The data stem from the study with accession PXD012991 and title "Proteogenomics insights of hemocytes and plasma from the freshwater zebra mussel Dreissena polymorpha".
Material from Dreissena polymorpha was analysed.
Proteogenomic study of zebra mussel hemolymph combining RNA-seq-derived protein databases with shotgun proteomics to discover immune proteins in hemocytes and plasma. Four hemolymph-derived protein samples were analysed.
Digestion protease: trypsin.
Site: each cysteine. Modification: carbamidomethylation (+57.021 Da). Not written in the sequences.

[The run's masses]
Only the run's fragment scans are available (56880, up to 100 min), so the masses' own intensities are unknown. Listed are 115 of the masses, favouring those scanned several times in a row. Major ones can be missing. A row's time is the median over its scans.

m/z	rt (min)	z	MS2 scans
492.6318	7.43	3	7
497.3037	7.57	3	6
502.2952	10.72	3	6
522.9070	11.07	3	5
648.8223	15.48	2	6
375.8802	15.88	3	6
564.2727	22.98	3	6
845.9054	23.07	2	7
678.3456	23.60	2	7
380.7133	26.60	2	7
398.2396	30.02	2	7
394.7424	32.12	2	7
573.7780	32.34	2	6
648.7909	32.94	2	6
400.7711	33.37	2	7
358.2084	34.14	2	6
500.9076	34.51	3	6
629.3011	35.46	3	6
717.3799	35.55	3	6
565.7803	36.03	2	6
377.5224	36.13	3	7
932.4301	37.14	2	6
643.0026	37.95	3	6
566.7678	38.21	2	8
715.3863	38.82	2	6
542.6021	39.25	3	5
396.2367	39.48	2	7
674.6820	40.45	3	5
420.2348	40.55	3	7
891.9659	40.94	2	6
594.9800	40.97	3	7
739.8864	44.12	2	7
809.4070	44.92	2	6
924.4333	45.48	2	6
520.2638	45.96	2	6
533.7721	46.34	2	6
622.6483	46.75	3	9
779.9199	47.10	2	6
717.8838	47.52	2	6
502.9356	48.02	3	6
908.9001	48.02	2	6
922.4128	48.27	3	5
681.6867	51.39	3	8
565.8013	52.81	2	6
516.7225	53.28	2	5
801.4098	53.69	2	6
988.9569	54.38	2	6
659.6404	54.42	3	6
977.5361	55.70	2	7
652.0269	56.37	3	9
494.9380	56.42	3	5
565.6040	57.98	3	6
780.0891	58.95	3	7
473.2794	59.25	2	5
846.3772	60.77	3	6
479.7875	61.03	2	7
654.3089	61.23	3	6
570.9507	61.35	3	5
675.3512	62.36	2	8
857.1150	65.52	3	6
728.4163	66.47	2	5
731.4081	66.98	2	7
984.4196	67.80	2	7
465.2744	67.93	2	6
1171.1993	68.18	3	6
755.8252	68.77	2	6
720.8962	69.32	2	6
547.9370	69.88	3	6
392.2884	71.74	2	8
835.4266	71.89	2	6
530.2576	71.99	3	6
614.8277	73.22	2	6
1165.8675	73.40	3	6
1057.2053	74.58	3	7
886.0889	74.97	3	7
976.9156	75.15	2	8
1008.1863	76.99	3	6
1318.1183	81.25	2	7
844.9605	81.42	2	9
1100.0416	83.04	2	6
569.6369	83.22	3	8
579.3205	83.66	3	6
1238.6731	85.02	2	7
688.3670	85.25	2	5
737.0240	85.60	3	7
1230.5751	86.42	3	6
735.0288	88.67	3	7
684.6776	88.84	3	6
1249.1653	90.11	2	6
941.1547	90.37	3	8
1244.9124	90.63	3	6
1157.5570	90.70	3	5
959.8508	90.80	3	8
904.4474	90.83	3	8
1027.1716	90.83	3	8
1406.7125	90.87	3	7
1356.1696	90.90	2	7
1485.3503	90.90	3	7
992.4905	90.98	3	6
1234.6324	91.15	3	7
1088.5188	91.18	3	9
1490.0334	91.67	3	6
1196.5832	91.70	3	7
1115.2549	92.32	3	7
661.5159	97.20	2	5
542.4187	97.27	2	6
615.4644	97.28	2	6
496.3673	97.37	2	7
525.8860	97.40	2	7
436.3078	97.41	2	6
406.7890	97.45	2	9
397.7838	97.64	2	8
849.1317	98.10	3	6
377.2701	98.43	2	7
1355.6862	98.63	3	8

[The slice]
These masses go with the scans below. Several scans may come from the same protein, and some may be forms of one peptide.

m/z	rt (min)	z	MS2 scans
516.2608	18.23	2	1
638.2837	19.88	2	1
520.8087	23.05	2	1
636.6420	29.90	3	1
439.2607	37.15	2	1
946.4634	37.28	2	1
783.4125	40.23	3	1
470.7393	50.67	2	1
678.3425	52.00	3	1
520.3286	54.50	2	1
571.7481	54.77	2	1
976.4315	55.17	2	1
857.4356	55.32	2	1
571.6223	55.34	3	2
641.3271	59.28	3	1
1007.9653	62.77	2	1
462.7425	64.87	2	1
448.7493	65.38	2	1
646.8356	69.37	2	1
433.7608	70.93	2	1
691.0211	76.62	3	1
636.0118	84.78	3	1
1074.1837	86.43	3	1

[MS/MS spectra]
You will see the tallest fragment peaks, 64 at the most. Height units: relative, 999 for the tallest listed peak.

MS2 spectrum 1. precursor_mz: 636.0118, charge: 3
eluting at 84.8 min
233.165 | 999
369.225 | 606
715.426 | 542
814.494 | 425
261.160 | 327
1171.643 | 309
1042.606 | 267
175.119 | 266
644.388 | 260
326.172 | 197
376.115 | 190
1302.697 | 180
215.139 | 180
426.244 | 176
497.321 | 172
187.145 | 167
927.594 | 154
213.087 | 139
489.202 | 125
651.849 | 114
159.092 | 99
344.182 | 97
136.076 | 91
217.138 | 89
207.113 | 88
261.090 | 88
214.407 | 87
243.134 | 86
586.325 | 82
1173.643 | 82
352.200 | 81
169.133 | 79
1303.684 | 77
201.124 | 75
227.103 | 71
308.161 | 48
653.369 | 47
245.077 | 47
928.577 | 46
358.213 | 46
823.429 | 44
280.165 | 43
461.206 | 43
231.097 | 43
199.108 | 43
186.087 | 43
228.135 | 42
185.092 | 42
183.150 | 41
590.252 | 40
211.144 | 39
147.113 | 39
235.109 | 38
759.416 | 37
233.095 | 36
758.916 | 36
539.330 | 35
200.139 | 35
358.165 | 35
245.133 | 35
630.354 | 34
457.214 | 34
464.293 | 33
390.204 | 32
Annotated peaks: 175.12 -> y1, 369.23 -> y3, 497.32 -> y4, 644.39 -> y5, 715.43 -> y6, 358.21 -> y6²⁺, 814.49 -> y7, 464.29 -> y8²⁺, 1042.61 -> y9, 1171.64 -> y10, 586.33 -> y10²⁺, 1302.70 -> y11, 651.85 -> y11²⁺, 758.92 -> y13²⁺, 823.43 -> y14²⁺, 261.16 -> b2, 390.20 -> b3, 352.20 -> y3-NH3, 233.17 -> a2, 187.15 -> int(TL-CO), 213.09 -> int(ET-H2O), 215.14 -> int(TL), 217.14 -> int(LM-CO), 231.10 -> int(ET), 233.10 -> int(ME-CO), 243.13 -> int(LE), 245.08 -> int(ED), 245.13 -> int(LM), 261.09 -> int(ME), 326.17 -> int(LET-H2O), 344.18 -> int(LET), 376.12 -> int(MED), 489.20 -> int(LMED), 759.42 -> y13²⁺ M+1
Hits: {"FLETLMEDIVAFKPPR": "99%"}
Source protein: a variant or close relative of TLDc domain-containing protein (DPMN_118903, A0A9D4JNY0)

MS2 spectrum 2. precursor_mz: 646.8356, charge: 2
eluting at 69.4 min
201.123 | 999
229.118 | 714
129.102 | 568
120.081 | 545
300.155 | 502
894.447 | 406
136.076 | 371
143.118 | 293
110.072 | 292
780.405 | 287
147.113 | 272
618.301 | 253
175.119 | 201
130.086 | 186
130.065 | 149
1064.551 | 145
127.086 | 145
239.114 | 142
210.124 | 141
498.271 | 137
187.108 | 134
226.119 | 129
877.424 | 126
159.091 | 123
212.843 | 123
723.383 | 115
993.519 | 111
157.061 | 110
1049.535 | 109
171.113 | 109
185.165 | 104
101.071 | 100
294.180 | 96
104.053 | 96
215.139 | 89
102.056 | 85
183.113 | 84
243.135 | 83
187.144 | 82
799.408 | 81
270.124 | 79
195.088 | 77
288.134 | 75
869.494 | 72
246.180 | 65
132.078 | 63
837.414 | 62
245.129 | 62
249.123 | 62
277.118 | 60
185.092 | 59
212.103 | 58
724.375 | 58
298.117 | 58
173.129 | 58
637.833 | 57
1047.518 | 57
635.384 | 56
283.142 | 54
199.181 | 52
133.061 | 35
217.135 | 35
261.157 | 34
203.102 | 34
Annotated peaks: 147.11 -> y1, 294.18 -> y2, 498.27 -> y4, 723.38 -> y6, 780.41 -> y7, 894.45 -> y8, 993.52 -> y9, 1064.55 -> y10, 229.12 -> b2, 300.16 -> b3, 129.10 -> y1-H2O, 130.09 -> y1-NH3, 877.42 -> y8-NH3, 1047.52 -> y10-NH3, 201.12 -> a2, 637.83 -> parent-H2O²⁺, 143.12 -> int(AV-CO), 171.11 -> int(AV), 226.12 -> int(PQ), 283.14 -> int(GPQ), 101.07 -> imm(Q), 120.08 -> imm(F)
Hits: {"DIAVNGPQGFFK": "99%"}
Source protein: Mitochondrial dicarboxylate carrier (DPMN_027166, A0A9D4RD79)

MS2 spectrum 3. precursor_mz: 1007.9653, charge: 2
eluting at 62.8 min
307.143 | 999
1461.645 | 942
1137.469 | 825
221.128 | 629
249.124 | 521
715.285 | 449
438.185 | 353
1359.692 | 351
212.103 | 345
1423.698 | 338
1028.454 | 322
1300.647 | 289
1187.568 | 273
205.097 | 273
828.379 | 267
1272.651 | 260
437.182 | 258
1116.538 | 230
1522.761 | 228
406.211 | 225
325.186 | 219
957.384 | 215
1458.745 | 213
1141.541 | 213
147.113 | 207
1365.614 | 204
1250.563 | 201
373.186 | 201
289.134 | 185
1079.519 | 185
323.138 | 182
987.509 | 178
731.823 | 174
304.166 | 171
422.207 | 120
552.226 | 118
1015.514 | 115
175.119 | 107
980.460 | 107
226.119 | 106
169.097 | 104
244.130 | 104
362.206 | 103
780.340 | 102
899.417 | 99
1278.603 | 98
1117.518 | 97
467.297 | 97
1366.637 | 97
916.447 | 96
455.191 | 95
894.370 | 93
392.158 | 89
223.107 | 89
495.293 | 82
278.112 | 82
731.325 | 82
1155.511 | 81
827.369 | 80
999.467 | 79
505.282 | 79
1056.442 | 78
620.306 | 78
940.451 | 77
Annotated peaks: 147.11 -> y1, 307.14 -> y2, 438.19 -> y3, 552.23 -> y4, 715.29 -> y5, 828.38 -> y6, 899.42 -> y7, 1028.45 -> y8, 1141.54 -> y9, 1278.60 -> y10, 1365.61 -> y11, 827.37 -> y14²⁺, 249.12 -> b2, 362.21 -> b3, 987.51 -> b9, 1116.54 -> b10, 1187.57 -> b11, 1300.65 -> b12, 289.13 -> y2-H2O, 221.13 -> a2, 1272.65 -> a12, 999.47 -> parent-NH3²⁺, 278.11 -> int(YN)
Hits: {"TFLSNSSHLEAIYNMCK": "90%"}
Source protein: Importin N-terminal domain-containing protein (DPMN_100118, A0A9D4LGQ8)

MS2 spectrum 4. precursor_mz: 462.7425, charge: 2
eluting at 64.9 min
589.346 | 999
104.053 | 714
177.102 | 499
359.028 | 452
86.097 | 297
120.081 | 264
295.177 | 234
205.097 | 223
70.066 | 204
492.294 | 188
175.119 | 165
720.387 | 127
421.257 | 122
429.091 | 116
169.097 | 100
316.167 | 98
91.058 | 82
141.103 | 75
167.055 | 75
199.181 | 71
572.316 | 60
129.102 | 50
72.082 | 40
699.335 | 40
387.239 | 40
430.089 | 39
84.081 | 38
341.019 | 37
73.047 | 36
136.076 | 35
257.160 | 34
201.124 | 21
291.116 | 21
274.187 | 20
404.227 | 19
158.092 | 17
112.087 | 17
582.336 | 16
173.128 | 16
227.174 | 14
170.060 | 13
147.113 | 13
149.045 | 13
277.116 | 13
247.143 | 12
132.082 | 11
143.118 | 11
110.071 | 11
Annotated peaks: 175.12 -> y1, 274.19 -> y2, 421.26 -> y3, 492.29 -> y4, 589.35 -> y5, 295.18 -> y5²⁺, 720.39 -> y6, 205.10 -> b2, 158.09 -> y1-NH3, 257.16 -> y2-NH3, 404.23 -> y3-NH3, 572.32 -> y5-NH3, 177.10 -> a2, 141.10 -> int(PA-CO), 169.10 -> int(PA), 247.14 -> int(FV), 316.17 -> int(PAF), 70.07 -> imm(P), 72.08 -> imm(V), 104.05 -> imm(M), 112.09 -> imm(R-NH3), 120.08 -> imm(F)
Hits: {"GFMPAFVR": "99%"}
Source protein: Mitochondrial dicarboxylate carrier (DPMN_027166, A0A9D4RD79)

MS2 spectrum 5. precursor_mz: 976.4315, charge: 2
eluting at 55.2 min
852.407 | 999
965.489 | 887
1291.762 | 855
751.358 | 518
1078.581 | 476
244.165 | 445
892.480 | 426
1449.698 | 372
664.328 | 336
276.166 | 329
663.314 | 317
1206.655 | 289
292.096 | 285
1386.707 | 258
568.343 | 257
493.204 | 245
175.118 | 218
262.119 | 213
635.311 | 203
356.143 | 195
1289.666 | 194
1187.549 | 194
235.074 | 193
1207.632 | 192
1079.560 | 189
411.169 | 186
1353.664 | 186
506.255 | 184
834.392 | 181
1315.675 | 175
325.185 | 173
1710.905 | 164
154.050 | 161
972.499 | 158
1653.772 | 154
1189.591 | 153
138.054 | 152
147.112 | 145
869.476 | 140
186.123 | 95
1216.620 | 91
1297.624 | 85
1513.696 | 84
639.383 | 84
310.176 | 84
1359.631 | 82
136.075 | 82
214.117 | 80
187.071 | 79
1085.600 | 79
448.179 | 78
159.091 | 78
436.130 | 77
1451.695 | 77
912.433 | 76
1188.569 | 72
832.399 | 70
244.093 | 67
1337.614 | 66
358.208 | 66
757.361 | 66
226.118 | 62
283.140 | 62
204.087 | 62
Annotated peaks: 175.12 -> y1, 276.17 -> y2, 506.26 -> y4, 664.33 -> y6, 751.36 -> y7, 852.41 -> y8, 965.49 -> y9, 1078.58 -> y10, 1353.66 -> y12, 1513.70 -> y13, 757.36 -> y13²⁺, 235.07 -> b2, 292.10 -> b3, 834.39 -> y8-H2O, 1189.59 -> y11-NH3, 1289.67 -> y12-CH4SO, 1449.70 -> y13-CH4SO, 436.13 -> int(CM(ox)Q)
Hits: {"SM(ox)GFCM(ox)QLLTSGTTETR": "99%"}
Source protein: Importin N-terminal domain-containing protein (DPMN_100118, A0A9D4LGQ8)

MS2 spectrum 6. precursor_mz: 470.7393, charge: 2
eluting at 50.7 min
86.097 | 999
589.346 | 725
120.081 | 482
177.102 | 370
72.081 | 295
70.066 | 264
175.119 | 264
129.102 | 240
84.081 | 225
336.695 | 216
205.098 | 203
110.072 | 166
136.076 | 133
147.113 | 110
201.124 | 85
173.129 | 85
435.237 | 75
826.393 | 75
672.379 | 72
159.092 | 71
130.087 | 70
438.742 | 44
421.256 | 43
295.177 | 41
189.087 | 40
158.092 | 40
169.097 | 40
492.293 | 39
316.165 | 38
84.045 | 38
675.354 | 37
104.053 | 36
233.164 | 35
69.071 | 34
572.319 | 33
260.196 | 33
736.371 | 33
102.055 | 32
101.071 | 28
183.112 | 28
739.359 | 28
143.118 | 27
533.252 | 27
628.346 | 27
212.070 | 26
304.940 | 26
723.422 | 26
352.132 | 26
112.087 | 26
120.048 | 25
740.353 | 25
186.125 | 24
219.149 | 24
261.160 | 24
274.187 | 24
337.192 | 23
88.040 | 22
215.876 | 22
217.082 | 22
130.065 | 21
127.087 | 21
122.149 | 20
Relative to scan 4, this peptide measures about 15.99 Da heavier. The peaks in common include that scan's b2, y1, y2, y3, y4, y5 and y5²⁺.
Annotated peaks: 175.12 -> y1, 274.19 -> y2, 421.26 -> y3, 492.29 -> y4, 589.35 -> y5, 295.18 -> y5²⁺, 205.10 -> b2, 352.13 -> b3, 158.09 -> y1-NH3, 572.32 -> y5-NH3, 672.38 -> y6-CH4SO, 177.10 -> a2, 438.74 -> parent-CH4SO²⁺, 169.10 -> int(PA), 316.17 -> int(PAF), 70.07 -> imm(P), 72.08 -> imm(V), 104.05 -> imm(M), 112.09 -> imm(R-NH3), 120.08 -> imm(F)
Hits: {"GFM(ox)PAFVR": "99%"}
Source protein: Mitochondrial dicarboxylate carrier (DPMN_027166, A0A9D4RD79)

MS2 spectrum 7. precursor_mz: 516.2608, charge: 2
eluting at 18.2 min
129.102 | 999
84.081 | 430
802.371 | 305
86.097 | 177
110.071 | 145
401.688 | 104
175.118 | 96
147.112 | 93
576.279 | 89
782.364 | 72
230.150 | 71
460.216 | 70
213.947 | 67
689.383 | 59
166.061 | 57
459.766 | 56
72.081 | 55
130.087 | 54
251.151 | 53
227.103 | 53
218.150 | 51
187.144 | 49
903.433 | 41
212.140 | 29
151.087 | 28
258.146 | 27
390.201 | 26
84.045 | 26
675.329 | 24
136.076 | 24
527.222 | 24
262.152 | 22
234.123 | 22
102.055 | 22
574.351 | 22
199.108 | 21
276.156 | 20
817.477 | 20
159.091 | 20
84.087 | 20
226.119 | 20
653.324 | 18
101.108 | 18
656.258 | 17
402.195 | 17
Annotated peaks: 147.11 -> y1, 276.16 -> y2, 390.20 -> y3, 576.28 -> y4, 802.37 -> y6, 401.69 -> y6²⁺, 903.43 -> y7, 230.15 -> b2, 129.10 -> y1-H2O, 130.09 -> y1-NH3, 258.15 -> y2-H2O, 212.14 -> b2-H2O, 101.11 -> a1, 527.22 -> int(PEWN), 84.05 -> imm(E-H2O), 84.08 -> imm(K-NH3), 102.06 -> imm(E), 159.09 -> imm(W)
Hits: {"KTPEWNEK": "99%"}
Source protein: TLDc domain-containing protein (DPMN_118903, A0A9D4JNY0)

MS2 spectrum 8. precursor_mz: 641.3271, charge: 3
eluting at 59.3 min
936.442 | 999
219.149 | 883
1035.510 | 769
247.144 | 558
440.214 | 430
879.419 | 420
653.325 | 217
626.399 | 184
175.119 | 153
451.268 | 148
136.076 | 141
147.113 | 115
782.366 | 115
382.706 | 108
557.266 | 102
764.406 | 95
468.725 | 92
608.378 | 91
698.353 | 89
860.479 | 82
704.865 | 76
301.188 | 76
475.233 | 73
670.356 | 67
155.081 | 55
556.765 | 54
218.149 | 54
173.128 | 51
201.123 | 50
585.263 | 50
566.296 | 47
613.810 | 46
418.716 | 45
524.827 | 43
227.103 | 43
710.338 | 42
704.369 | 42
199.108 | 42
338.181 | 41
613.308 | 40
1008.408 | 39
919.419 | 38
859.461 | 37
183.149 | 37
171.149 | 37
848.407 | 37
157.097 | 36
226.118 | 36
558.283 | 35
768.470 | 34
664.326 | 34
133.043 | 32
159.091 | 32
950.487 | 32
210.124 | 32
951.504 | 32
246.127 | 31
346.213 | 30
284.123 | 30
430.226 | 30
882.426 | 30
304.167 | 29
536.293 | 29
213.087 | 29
Annotated peaks: 147.11 -> y1, 710.34 -> y6, 536.29 -> b4, 764.41 -> b6, 382.71 -> b6²⁺, 879.42 -> b15-NH3²⁺
Hits: {"IRHELDVSNFADEFTK picked at isotope +1": "30%", "none of these": "70%"}
Source protein: non-specific serine/threonine protein kinase (DPMN_088390, A0A9D4KUG1), if the peptide is right

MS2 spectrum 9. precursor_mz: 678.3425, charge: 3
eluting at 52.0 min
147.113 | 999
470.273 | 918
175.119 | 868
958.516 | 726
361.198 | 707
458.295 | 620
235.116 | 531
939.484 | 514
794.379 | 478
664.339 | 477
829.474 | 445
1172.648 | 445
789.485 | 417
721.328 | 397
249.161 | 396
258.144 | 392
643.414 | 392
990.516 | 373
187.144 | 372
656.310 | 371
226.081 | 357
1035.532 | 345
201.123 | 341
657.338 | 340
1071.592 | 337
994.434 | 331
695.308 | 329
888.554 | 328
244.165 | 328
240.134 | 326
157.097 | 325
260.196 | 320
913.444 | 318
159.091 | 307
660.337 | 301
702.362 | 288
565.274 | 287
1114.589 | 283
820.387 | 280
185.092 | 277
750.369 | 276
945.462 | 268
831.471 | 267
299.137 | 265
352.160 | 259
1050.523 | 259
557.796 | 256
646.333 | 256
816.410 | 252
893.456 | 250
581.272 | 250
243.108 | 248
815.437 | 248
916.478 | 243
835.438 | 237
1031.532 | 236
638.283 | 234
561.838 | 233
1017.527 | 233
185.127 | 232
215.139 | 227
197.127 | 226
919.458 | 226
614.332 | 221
Annotated peaks: 147.11 -> y1, 260.20 -> y2, 458.30 -> y4, 643.41 -> y6, 829.47 -> y8, 958.52 -> y9, 1071.59 -> y10, 1172.65 -> y11, 243.11 -> b2, 226.08 -> b2-NH3
Hits: {"NQDFQEVTIEADGKPTLK": "99%"}
Source protein: Iron hydrogenase small subunit domain-containing protein (DPMN_125396, A0A9D4GXF5)

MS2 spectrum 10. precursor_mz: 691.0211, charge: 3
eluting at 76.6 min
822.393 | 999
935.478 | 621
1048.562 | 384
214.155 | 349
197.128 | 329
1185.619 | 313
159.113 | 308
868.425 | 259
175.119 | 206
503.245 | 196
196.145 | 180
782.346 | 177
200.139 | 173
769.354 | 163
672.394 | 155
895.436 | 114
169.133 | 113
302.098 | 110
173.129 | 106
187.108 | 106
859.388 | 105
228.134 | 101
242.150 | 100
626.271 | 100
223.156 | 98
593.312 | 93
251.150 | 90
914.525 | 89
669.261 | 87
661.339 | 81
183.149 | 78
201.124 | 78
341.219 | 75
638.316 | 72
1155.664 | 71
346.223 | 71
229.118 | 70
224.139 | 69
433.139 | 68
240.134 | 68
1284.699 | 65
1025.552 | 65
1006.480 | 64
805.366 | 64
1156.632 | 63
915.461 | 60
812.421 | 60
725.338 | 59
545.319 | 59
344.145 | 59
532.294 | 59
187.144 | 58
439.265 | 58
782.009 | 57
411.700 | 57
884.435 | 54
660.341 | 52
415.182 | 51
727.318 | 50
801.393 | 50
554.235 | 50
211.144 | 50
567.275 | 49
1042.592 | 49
Annotated peaks: 175.12 -> y1, 626.27 -> y4, 725.34 -> y5, 822.39 -> y6, 411.70 -> y6²⁺, 935.48 -> y7, 1048.56 -> y8, 1185.62 -> y9, 593.31 -> y9²⁺, 1284.70 -> y10, 801.39 -> y13²⁺, 915.46 -> y15²⁺, 242.15 -> b2, 805.37 -> y6-NH3, 224.14 -> b2-H2O, 567.28 -> b5-H2O, 638.32 -> b6-H2O, 769.35 -> b7-H2O, 868.43 -> b8-H2O, 503.25 -> b9-H2O²⁺, 214.16 -> a2, 169.13 -> int(PV-CO), 183.15 -> int(LP-CO), 197.13 -> int(PV), 201.12 -> int(LD-CO), 211.14 -> int(LP), 223.16 -> int(HI-CO), 229.12 -> int(LD), 251.15 -> int(HI), 302.10 -> int(DDA), 344.15 -> int(LDD), 415.18 -> int(LDDA), 433.14 -> int(DDAM)
Hits: {"QILDDAMVHILPVCYQR": "99%"}
Source protein: Importin N-terminal domain-containing protein (DPMN_100118, A0A9D4LGQ8)

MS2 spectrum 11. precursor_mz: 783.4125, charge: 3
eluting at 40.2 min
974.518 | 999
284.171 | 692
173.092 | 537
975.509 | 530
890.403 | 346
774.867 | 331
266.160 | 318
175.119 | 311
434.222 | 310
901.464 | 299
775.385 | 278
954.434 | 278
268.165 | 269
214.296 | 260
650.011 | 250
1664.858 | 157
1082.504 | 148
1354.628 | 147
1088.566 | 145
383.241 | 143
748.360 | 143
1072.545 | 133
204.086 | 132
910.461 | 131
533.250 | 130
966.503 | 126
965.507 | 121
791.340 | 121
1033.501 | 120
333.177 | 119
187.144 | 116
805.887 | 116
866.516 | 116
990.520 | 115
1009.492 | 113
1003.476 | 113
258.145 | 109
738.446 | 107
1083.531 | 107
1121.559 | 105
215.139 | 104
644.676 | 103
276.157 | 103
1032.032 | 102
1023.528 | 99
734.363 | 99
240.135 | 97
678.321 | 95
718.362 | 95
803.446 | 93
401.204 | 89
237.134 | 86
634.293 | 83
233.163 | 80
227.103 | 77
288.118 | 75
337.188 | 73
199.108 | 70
Annotated peaks: 284.17 -> y2, 383.24 -> y3, 738.45 -> y6, 866.52 -> y7, 974.52 -> y16²⁺, 1032.03 -> y17²⁺, 1088.57 -> y18²⁺, 173.09 -> b2, 401.20 -> b4, 1354.63 -> b12, 805.89 -> b14²⁺, 266.16 -> y2-H2O, 965.51 -> y16-H2O²⁺, 1023.53 -> y17-NH3²⁺, 268.17 -> b3-H2O
Hits: {"ATLDPNQREEAEKQLEIVHK": "90%"}
Source protein: Importin N-terminal domain-containing protein (DPMN_100118, A0A9D4LGQ8)

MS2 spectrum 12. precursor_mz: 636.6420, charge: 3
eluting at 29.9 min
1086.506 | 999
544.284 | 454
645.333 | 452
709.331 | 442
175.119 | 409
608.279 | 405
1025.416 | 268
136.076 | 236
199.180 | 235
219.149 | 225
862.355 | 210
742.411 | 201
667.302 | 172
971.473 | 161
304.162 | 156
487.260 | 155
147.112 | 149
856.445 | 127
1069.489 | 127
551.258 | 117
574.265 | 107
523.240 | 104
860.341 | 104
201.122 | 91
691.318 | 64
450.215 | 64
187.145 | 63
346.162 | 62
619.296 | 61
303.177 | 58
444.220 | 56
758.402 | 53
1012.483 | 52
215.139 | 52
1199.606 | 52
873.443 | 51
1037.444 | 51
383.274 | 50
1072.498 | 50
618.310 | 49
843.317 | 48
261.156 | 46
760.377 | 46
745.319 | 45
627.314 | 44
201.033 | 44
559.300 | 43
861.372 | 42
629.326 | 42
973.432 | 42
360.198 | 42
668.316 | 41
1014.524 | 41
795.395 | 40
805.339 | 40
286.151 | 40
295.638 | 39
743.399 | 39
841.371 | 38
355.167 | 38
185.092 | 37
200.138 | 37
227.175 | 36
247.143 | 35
Annotated peaks: 175.12 -> y1, 303.18 -> y2, 450.22 -> y3, 551.26 -> y4, 608.28 -> y5, 709.33 -> y6, 355.17 -> y6²⁺, 841.37 -> y14²⁺, 227.18 -> b2, 383.27 -> b3, 742.41 -> b6, 856.45 -> b7, 971.47 -> b8, 1086.51 -> b9, 1199.61 -> b10, 286.15 -> y2-NH3, 487.26 -> y4-CH4SO, 544.28 -> y5-CH4SO, 295.64 -> y5-H2O²⁺, 645.33 -> y6-CH4SO, 691.32 -> y6-H2O, 346.16 -> y6-H2O²⁺, 873.44 -> y8-CH4SO, 1069.49 -> b9-NH3, 199.18 -> a2, 187.15 -> int(LT-CO), 215.14 -> int(LT)
Hits: {"IIRETENDDLTGTM(ox)QR": "99%"}
Source protein: Importin N-terminal domain-containing protein (DPMN_100118, A0A9D4LGQ8)

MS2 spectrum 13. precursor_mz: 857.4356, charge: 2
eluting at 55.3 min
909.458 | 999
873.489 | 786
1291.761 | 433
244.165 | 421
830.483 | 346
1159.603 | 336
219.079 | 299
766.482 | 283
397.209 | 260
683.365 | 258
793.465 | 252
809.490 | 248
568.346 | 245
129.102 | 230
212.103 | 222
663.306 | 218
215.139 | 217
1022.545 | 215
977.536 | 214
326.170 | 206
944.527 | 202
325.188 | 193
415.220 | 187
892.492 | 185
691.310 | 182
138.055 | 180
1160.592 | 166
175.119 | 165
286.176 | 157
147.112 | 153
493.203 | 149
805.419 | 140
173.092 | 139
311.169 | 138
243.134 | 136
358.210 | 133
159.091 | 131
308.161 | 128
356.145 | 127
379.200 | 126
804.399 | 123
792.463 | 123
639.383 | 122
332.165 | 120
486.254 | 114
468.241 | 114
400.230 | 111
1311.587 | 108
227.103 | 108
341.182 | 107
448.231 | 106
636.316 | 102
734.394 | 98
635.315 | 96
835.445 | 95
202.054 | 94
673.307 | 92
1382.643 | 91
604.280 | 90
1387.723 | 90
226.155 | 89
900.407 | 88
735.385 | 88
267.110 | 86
Annotated peaks: 175.12 -> y1, 400.23 -> y4, 683.37 -> y6, 909.46 -> y8, 1022.55 -> y9, 1159.60 -> y10, 735.39 -> y13²⁺, 691.31 -> b6, 804.40 -> b7, 673.31 -> b6-H2O, 311.17 -> int(PNV), 448.23 -> int(PNVH), 159.09 -> imm(W)
Hits: {"ENPNVHIPEPWPAGR picked at isotope +1": "99%"}
Source protein: Cytochrome b561 domain-containing protein (DPMN_083958, A0A9D3Y9S2)

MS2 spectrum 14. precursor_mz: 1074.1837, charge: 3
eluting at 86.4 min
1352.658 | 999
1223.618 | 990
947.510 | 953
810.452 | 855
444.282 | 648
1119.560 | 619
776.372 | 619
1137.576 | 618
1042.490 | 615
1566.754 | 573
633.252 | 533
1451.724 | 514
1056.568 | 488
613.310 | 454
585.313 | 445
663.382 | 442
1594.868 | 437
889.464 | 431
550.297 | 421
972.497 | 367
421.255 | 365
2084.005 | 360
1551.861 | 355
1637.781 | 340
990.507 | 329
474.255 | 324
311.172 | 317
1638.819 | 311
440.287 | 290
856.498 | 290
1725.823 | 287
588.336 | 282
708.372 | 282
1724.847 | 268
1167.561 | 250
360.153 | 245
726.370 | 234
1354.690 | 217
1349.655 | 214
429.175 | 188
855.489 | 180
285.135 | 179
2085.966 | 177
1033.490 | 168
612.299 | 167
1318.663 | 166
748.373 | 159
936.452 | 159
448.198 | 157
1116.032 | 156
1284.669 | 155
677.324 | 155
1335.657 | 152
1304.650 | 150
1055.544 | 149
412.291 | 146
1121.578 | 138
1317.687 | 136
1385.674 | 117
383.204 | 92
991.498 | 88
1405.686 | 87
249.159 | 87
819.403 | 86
Annotated peaks: none
Hits: no peptide assigned

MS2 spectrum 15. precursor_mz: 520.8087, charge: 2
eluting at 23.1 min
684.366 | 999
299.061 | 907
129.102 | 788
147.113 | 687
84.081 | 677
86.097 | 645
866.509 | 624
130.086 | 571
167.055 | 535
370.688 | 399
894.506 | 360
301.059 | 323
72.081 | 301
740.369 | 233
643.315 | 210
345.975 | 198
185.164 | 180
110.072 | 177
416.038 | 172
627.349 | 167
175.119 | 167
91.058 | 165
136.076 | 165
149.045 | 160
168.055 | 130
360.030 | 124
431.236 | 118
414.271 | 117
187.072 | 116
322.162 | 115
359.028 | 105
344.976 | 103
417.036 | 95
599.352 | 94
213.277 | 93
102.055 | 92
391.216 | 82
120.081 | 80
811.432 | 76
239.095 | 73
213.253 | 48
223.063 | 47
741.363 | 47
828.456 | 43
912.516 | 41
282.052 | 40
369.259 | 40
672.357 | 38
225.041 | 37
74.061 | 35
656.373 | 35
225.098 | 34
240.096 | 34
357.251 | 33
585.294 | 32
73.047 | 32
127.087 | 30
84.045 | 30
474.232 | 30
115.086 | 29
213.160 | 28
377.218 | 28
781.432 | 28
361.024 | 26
Annotated peaks: 147.11 -> y1, 357.25 -> y3, 414.27 -> y4, 672.36 -> y6, 828.46 -> y7, 213.16 -> b2, 369.26 -> b3, 627.35 -> b5, 684.37 -> b6, 781.43 -> b7, 391.22 -> b7²⁺, 894.51 -> b8, 129.10 -> y1-H2O, 130.09 -> y1-NH3, 811.43 -> y7-NH3, 185.16 -> a2, 599.35 -> a5, 656.37 -> a6, 866.51 -> a8, 72.08 -> imm(V), 84.05 -> imm(E-H2O), 84.08 -> imm(K-NH3), 86.10 -> imm(L/I), 102.06 -> imm(E)
Hits: {"VIREEGPLK": "99%"}
Source protein: Mitochondrial dicarboxylate carrier (DPMN_027166, A0A9D4RD79)

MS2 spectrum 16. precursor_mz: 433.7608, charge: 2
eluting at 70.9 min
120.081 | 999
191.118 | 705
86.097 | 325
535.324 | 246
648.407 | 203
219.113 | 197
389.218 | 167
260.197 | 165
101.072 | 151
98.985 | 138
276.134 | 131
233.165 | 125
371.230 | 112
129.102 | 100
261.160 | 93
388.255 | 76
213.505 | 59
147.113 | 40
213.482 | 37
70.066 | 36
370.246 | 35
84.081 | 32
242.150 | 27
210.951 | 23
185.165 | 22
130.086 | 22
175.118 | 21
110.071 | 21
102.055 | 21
Annotated peaks: 147.11 -> y1, 260.20 -> y2, 388.26 -> y3, 535.32 -> y4, 648.41 -> y5, 219.11 -> b2, 129.10 -> y1-H2O, 130.09 -> y1-NH3, 370.25 -> y3-H2O, 371.23 -> y3-NH3, 191.12 -> a2, 233.17 -> int(FL-CO), 242.15 -> int(QL), 261.16 -> int(FL), 276.13 -> int(FQ), 389.22 -> int(LFQ), 84.08 -> imm(K-NH3), 86.10 -> imm(L/I), 101.07 -> imm(Q), 120.08 -> imm(F)
Hits: {"AFLFQLK": "99%"}
Source protein: a variant or close relative of TLDc domain-containing protein (DPMN_118903, A0A9D4JNY0)

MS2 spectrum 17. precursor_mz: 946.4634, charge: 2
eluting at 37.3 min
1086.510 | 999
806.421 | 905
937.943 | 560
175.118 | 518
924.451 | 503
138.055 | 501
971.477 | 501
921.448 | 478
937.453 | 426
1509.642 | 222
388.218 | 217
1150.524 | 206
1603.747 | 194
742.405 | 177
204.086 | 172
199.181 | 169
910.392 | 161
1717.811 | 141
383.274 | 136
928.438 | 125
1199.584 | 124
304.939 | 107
Compared with scan 12, this peptide measures about 15.99 Da lighter. Recurring here: scan 12's b3, b6, b8, b9, b10 and y1.
Annotated peaks: 175.12 -> y1, 806.42 -> y7, 921.45 -> y8, 1150.52 -> y10, 1509.64 -> y13, 383.27 -> b3, 742.41 -> b6, 971.48 -> b8, 1086.51 -> b9, 1199.58 -> b10, 1717.81 -> b15, 199.18 -> a2, 937.45 -> parent-H2O²⁺, 937.94 -> parent-NH3²⁺
Hits: {"IIRETENDDLTGTMQR": "90%"}
Source protein: Importin N-terminal domain-containing protein (DPMN_100118, A0A9D4LGQ8)

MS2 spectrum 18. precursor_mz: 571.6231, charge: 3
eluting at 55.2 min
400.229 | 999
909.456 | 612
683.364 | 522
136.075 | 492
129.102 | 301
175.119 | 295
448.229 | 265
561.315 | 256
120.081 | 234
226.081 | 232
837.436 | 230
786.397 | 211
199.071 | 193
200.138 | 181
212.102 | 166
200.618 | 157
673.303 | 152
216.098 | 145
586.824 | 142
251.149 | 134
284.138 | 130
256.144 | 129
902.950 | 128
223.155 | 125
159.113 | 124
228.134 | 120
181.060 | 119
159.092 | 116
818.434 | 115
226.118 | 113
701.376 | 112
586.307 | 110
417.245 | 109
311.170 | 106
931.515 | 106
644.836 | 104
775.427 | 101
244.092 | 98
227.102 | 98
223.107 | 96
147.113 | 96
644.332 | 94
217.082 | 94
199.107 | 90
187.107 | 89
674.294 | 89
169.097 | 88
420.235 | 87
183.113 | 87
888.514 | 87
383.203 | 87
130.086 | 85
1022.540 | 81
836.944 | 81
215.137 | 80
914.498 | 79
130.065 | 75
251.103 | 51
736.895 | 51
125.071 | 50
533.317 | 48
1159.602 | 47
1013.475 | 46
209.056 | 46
Annotated peaks: 175.12 -> y1, 400.23 -> y4, 200.62 -> y4²⁺, 586.31 -> y5, 683.36 -> y6, 909.46 -> y8, 1022.54 -> y9, 1159.60 -> y10, 244.09 -> b2, 383.20 -> y4-NH3, 226.08 -> b2-H2O, 673.30 -> b6-H2O, 674.29 -> b6-NH3, 1013.48 -> b9-NH3, 216.10 -> a2, 169.10 -> int(PA), 199.11 -> int(PE-CO), 212.10 -> int(NP), 223.16 -> int(HI-CO), 226.12 -> int(PAG), 227.10 -> int(PE), 251.15 -> int(HI), 256.14 -> int(PW-CO), 284.14 -> int(PW), 311.17 -> int(PNV), 448.23 -> int(PNVH), 561.32 -> int(PNVHI), 159.09 -> imm(W)
Hits: {"ENPNVHIPEPWPAGR": "99%"}
Source protein: Cytochrome b561 domain-containing protein (DPMN_083958, A0A9D3Y9S2)

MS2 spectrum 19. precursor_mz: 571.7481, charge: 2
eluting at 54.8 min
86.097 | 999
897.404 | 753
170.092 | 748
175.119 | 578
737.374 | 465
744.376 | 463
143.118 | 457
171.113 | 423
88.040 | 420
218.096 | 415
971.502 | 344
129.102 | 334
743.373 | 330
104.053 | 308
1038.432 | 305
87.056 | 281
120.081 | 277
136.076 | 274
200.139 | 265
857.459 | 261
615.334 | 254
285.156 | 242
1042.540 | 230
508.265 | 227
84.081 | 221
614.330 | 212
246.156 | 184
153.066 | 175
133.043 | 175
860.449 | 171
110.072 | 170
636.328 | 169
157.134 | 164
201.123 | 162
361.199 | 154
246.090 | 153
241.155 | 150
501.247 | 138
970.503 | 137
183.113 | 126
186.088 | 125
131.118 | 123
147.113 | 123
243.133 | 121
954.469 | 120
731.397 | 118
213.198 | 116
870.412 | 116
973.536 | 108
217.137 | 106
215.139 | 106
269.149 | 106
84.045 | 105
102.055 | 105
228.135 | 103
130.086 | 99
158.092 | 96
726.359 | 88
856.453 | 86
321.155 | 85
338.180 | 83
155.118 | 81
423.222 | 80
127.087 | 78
Annotated peaks: 175.12 -> y1, 361.20 -> y2, 508.27 -> y3, 636.33 -> y4, 737.37 -> y5, 897.40 -> y6, 246.09 -> b2, 158.09 -> y1-NH3, 87.06 -> a1, 218.10 -> a2, 84.05 -> imm(Q-NH3), 104.05 -> imm(M), 120.08 -> imm(F), 133.04 -> imm(C(cam))
Hits: {"NMCTQFWR": "99%"}
Source protein: Importin N-terminal domain-containing protein (DPMN_100118, A0A9D4LGQ8)
Apparently also in the isolation window: VANIELYYR (2+, m/z 570.81): 171.11 -> b2, 285.16 -> b3, 338.18 -> y2, 501.25 -> y3, 614.33 -> y4, 743.37 -> y5, 856.45 -> y6, 970.50 -> y7

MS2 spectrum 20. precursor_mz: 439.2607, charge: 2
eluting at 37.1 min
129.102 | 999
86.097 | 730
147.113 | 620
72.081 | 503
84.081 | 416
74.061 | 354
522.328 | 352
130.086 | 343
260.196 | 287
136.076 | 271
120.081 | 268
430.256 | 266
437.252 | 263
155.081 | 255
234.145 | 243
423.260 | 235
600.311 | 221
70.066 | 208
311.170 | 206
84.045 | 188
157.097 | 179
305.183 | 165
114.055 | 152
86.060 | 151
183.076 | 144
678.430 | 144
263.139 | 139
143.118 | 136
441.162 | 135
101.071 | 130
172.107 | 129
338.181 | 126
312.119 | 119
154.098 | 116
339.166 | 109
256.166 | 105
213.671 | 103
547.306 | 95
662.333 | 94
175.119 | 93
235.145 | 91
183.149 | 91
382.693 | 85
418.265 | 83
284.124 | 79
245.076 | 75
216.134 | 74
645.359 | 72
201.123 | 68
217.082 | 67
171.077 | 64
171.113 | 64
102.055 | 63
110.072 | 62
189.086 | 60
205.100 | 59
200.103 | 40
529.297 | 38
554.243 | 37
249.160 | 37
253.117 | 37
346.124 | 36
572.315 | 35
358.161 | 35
Annotated peaks: 147.11 -> y1, 260.20 -> y2, 423.26 -> y3, 522.33 -> y4, 200.10 -> b2, 129.10 -> y1-H2O, 130.09 -> y1-NH3, 183.08 -> b2-NH3, 338.18 -> b4-H2O, 339.17 -> b4-NH3, 437.25 -> b5-H2O, 600.31 -> b6-H2O, 101.07 -> a1, 172.11 -> a2, 430.26 -> parent-H2O²⁺, 157.10 -> int(GV), 235.15 -> int(VY-CO), 256.17 -> int(GVV), 263.14 -> int(VY), 72.08 -> imm(V), 84.05 -> imm(Q-NH3), 84.08 -> imm(K-NH3), 86.10 -> imm(L/I), 136.08 -> imm(Y)
Hits: {"QAGVVYLK": "85%", "none of these": "15%"}
Source protein: Importin N-terminal domain-containing protein (DPMN_100118, A0A9D4LGQ8)

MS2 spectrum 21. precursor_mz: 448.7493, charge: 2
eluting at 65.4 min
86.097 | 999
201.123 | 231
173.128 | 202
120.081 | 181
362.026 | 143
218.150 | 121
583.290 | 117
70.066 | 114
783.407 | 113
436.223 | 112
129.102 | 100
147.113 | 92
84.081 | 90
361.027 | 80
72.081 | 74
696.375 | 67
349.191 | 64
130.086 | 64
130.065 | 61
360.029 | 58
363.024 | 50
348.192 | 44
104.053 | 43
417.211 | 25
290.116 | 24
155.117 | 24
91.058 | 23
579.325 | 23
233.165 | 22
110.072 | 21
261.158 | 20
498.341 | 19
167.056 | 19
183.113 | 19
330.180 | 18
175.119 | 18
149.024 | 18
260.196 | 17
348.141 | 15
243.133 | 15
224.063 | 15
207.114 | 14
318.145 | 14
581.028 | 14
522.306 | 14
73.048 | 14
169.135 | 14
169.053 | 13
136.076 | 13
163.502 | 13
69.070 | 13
Annotated peaks: 147.11 -> y1, 218.15 -> y2, 349.19 -> y3, 436.22 -> y4, 583.29 -> y5, 696.38 -> y6, 783.41 -> y7, 201.12 -> b2, 129.10 -> y1-H2O, 130.09 -> y1-NH3, 183.11 -> b2-H2O, 173.13 -> a2, 233.17 -> int(LF-CO), 261.16 -> int(LF), 290.12 -> int(SMA), 330.18 -> int(SLF-H2O), 348.19 -> int(SLF), 84.08 -> imm(K-NH3), 86.10 -> imm(L/I), 104.05 -> imm(M), 120.08 -> imm(F)
Hits: {"LSLFSMAK": "99%"}
Source protein: Mitochondrial dicarboxylate carrier (DPMN_027166, A0A9D4RD79)

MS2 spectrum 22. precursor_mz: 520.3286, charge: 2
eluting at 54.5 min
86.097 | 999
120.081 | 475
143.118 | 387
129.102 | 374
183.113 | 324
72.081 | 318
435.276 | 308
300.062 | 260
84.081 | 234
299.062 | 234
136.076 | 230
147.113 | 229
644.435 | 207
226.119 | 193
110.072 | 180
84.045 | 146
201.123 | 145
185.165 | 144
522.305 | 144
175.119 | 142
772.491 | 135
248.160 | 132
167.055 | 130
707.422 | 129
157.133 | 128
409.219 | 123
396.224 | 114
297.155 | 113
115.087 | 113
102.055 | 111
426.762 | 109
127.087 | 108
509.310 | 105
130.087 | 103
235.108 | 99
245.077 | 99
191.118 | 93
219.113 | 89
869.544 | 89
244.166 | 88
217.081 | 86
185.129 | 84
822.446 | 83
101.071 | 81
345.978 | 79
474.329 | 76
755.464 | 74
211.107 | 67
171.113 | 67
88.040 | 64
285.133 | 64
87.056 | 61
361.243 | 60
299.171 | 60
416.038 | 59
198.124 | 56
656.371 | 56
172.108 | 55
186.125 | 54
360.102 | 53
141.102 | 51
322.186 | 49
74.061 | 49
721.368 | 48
Annotated peaks: 147.11 -> y1, 248.16 -> y2, 361.24 -> y3, 474.33 -> y4, 644.44 -> y6, 772.49 -> y7, 869.54 -> y8, 435.28 -> y8²⁺, 171.11 -> b2, 396.22 -> b4, 129.10 -> y1-H2O, 130.09 -> y1-NH3, 755.46 -> y7-NH3, 426.76 -> y8-NH3²⁺, 143.12 -> a2, 297.16 -> int(PQA), 299.17 -> int(QAV), 509.31 -> int(PQAVL), 72.08 -> imm(V), 74.06 -> imm(T), 84.05 -> imm(Q-NH3), 84.08 -> imm(K-NH3), 86.10 -> imm(L/I), 101.07 -> imm(Q)
Hits: {"GIPQAVLLTK": "45%", "GIPQAVILTK": "45%", "GIPQAVLITK": "5%"}
Source protein: TLDc domain-containing protein (DPMN_118903, A0A9D4JNY0)
Apparently also in the isolation window: EVDEDFDGKISFR (3+, m/z 519.58): 175.12 -> y1, 322.19 -> y2, 409.22 -> y3, 522.31 -> y4, 707.42 -> y6, 822.45 -> y7

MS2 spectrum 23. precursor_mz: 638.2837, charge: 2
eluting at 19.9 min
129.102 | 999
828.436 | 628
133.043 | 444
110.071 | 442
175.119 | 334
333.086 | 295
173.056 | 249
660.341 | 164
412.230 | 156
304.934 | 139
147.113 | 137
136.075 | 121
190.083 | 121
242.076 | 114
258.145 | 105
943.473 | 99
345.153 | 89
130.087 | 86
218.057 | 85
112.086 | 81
Annotated peaks: 147.11 -> y1, 412.23 -> y3, 660.34 -> y5, 828.44 -> y7, 173.06 -> b2, 333.09 -> b3, 129.10 -> y1-H2O, 130.09 -> y1-NH3, 258.15 -> y2-NH3, 110.07 -> imm(H), 133.04 -> imm(C(cam))
Hits: {"DGCNPATFHQK picked at isotope +1": "98%"}
Source protein: a variant or close relative of TLDc domain-containing protein (DPMN_118903, A0A9D4JNY0)

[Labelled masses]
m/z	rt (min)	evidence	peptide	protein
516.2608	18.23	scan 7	KTPEWNEK	TLDc domain-containing protein (A0A9D4JNY0)
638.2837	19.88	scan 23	DGCNPATFHQK picked at isotope +1	a variant or close relative of TLDc domain-containing protein (A0A9D4JNY0)
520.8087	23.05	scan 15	VIREEGPLK	Mitochondrial dicarboxylate carrier (A0A9D4RD79)
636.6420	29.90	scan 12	IIRETENDDLTGTM(ox)QR	Importin N-terminal domain-containing protein (A0A9D4LGQ8)
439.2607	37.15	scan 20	QAGVVYLK	Importin N-terminal domain-containing protein (A0A9D4LGQ8)
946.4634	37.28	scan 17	IIRETENDDLTGTMQR	Importin N-terminal domain-containing protein (A0A9D4LGQ8)
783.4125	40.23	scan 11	ATLDPNQREEAEKQLEIVHK	Importin N-terminal domain-containing protein (A0A9D4LGQ8)
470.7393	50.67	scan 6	GFM(ox)PAFVR	Mitochondrial dicarboxylate carrier (A0A9D4RD79)
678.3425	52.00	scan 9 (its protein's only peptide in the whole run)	NQDFQEVTIEADGKPTLK	Iron hydrogenase small subunit domain-containing protein (A0A9D4GXF5) (rests on one peptide)
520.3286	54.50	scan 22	GIPQAVLLTK (I or L uncertain)	TLDc domain-containing protein (A0A9D4JNY0)
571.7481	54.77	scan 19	NMCTQFWR	Importin N-terminal domain-containing protein (A0A9D4LGQ8)
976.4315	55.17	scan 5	SM(ox)GFCM(ox)QLLTSGTTETR	Importin N-terminal domain-containing protein (A0A9D4LGQ8)
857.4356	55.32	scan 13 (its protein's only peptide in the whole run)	ENPNVHIPEPWPAGR picked at isotope +1	Cytochrome b561 domain-containing protein (A0A9D3Y9S2) (rests on one peptide)
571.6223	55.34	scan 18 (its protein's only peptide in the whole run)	ENPNVHIPEPWPAGR	Cytochrome b561 domain-containing protein (A0A9D3Y9S2) (rests on one peptide)
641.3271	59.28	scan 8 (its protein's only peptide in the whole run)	IRHELDVSNFADEFTK picked at isotope +1 (only a guess)	non-specific serine/threonine protein kinase (A0A9D4KUG1), if the peptide is right (rests on one peptide)
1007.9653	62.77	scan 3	TFLSNSSHLEAIYNMCK	Importin N-terminal domain-containing protein (A0A9D4LGQ8)
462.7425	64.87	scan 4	GFMPAFVR	Mitochondrial dicarboxylate carrier (A0A9D4RD79)
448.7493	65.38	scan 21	LSLFSMAK	Mitochondrial dicarboxylate carrier (A0A9D4RD79)
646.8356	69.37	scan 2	DIAVNGPQGFFK	Mitochondrial dicarboxylate carrier (A0A9D4RD79)
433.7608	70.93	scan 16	AFLFQLK	a variant or close relative of TLDc domain-containing protein (A0A9D4JNY0)
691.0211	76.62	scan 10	QILDDAMVHILPVCYQR	Importin N-terminal domain-containing protein (A0A9D4LGQ8)
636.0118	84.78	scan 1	FLETLMEDIVAFKPPR	a variant or close relative of TLDc domain-containing protein (A0A9D4JNY0)
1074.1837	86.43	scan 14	unknown	-

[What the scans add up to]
- Scans 1, 7, 16, 22 and 23: 5 peptides of TLDc domain-containing protein (DPMN_118903, A0A9D4JNY0) or of its close relatives.
- Scans 2, 4, 6, 15 and 21: 4 peptides of Mitochondrial dicarboxylate carrier (DPMN_027166, A0A9D4RD79). These scans cover residues 45-52, 153-161 and 247-266 of its 293 residues.
- Scans 3, 5, 10, 11, 12, 17, 19 and 20: 7 peptides of Importin N-terminal domain-containing protein (DPMN_100118, A0A9D4LGQ8). These scans cover residues 12-31, 54-69, 169-185, 412-428, 550-565 and 706-722 of its 923 residues.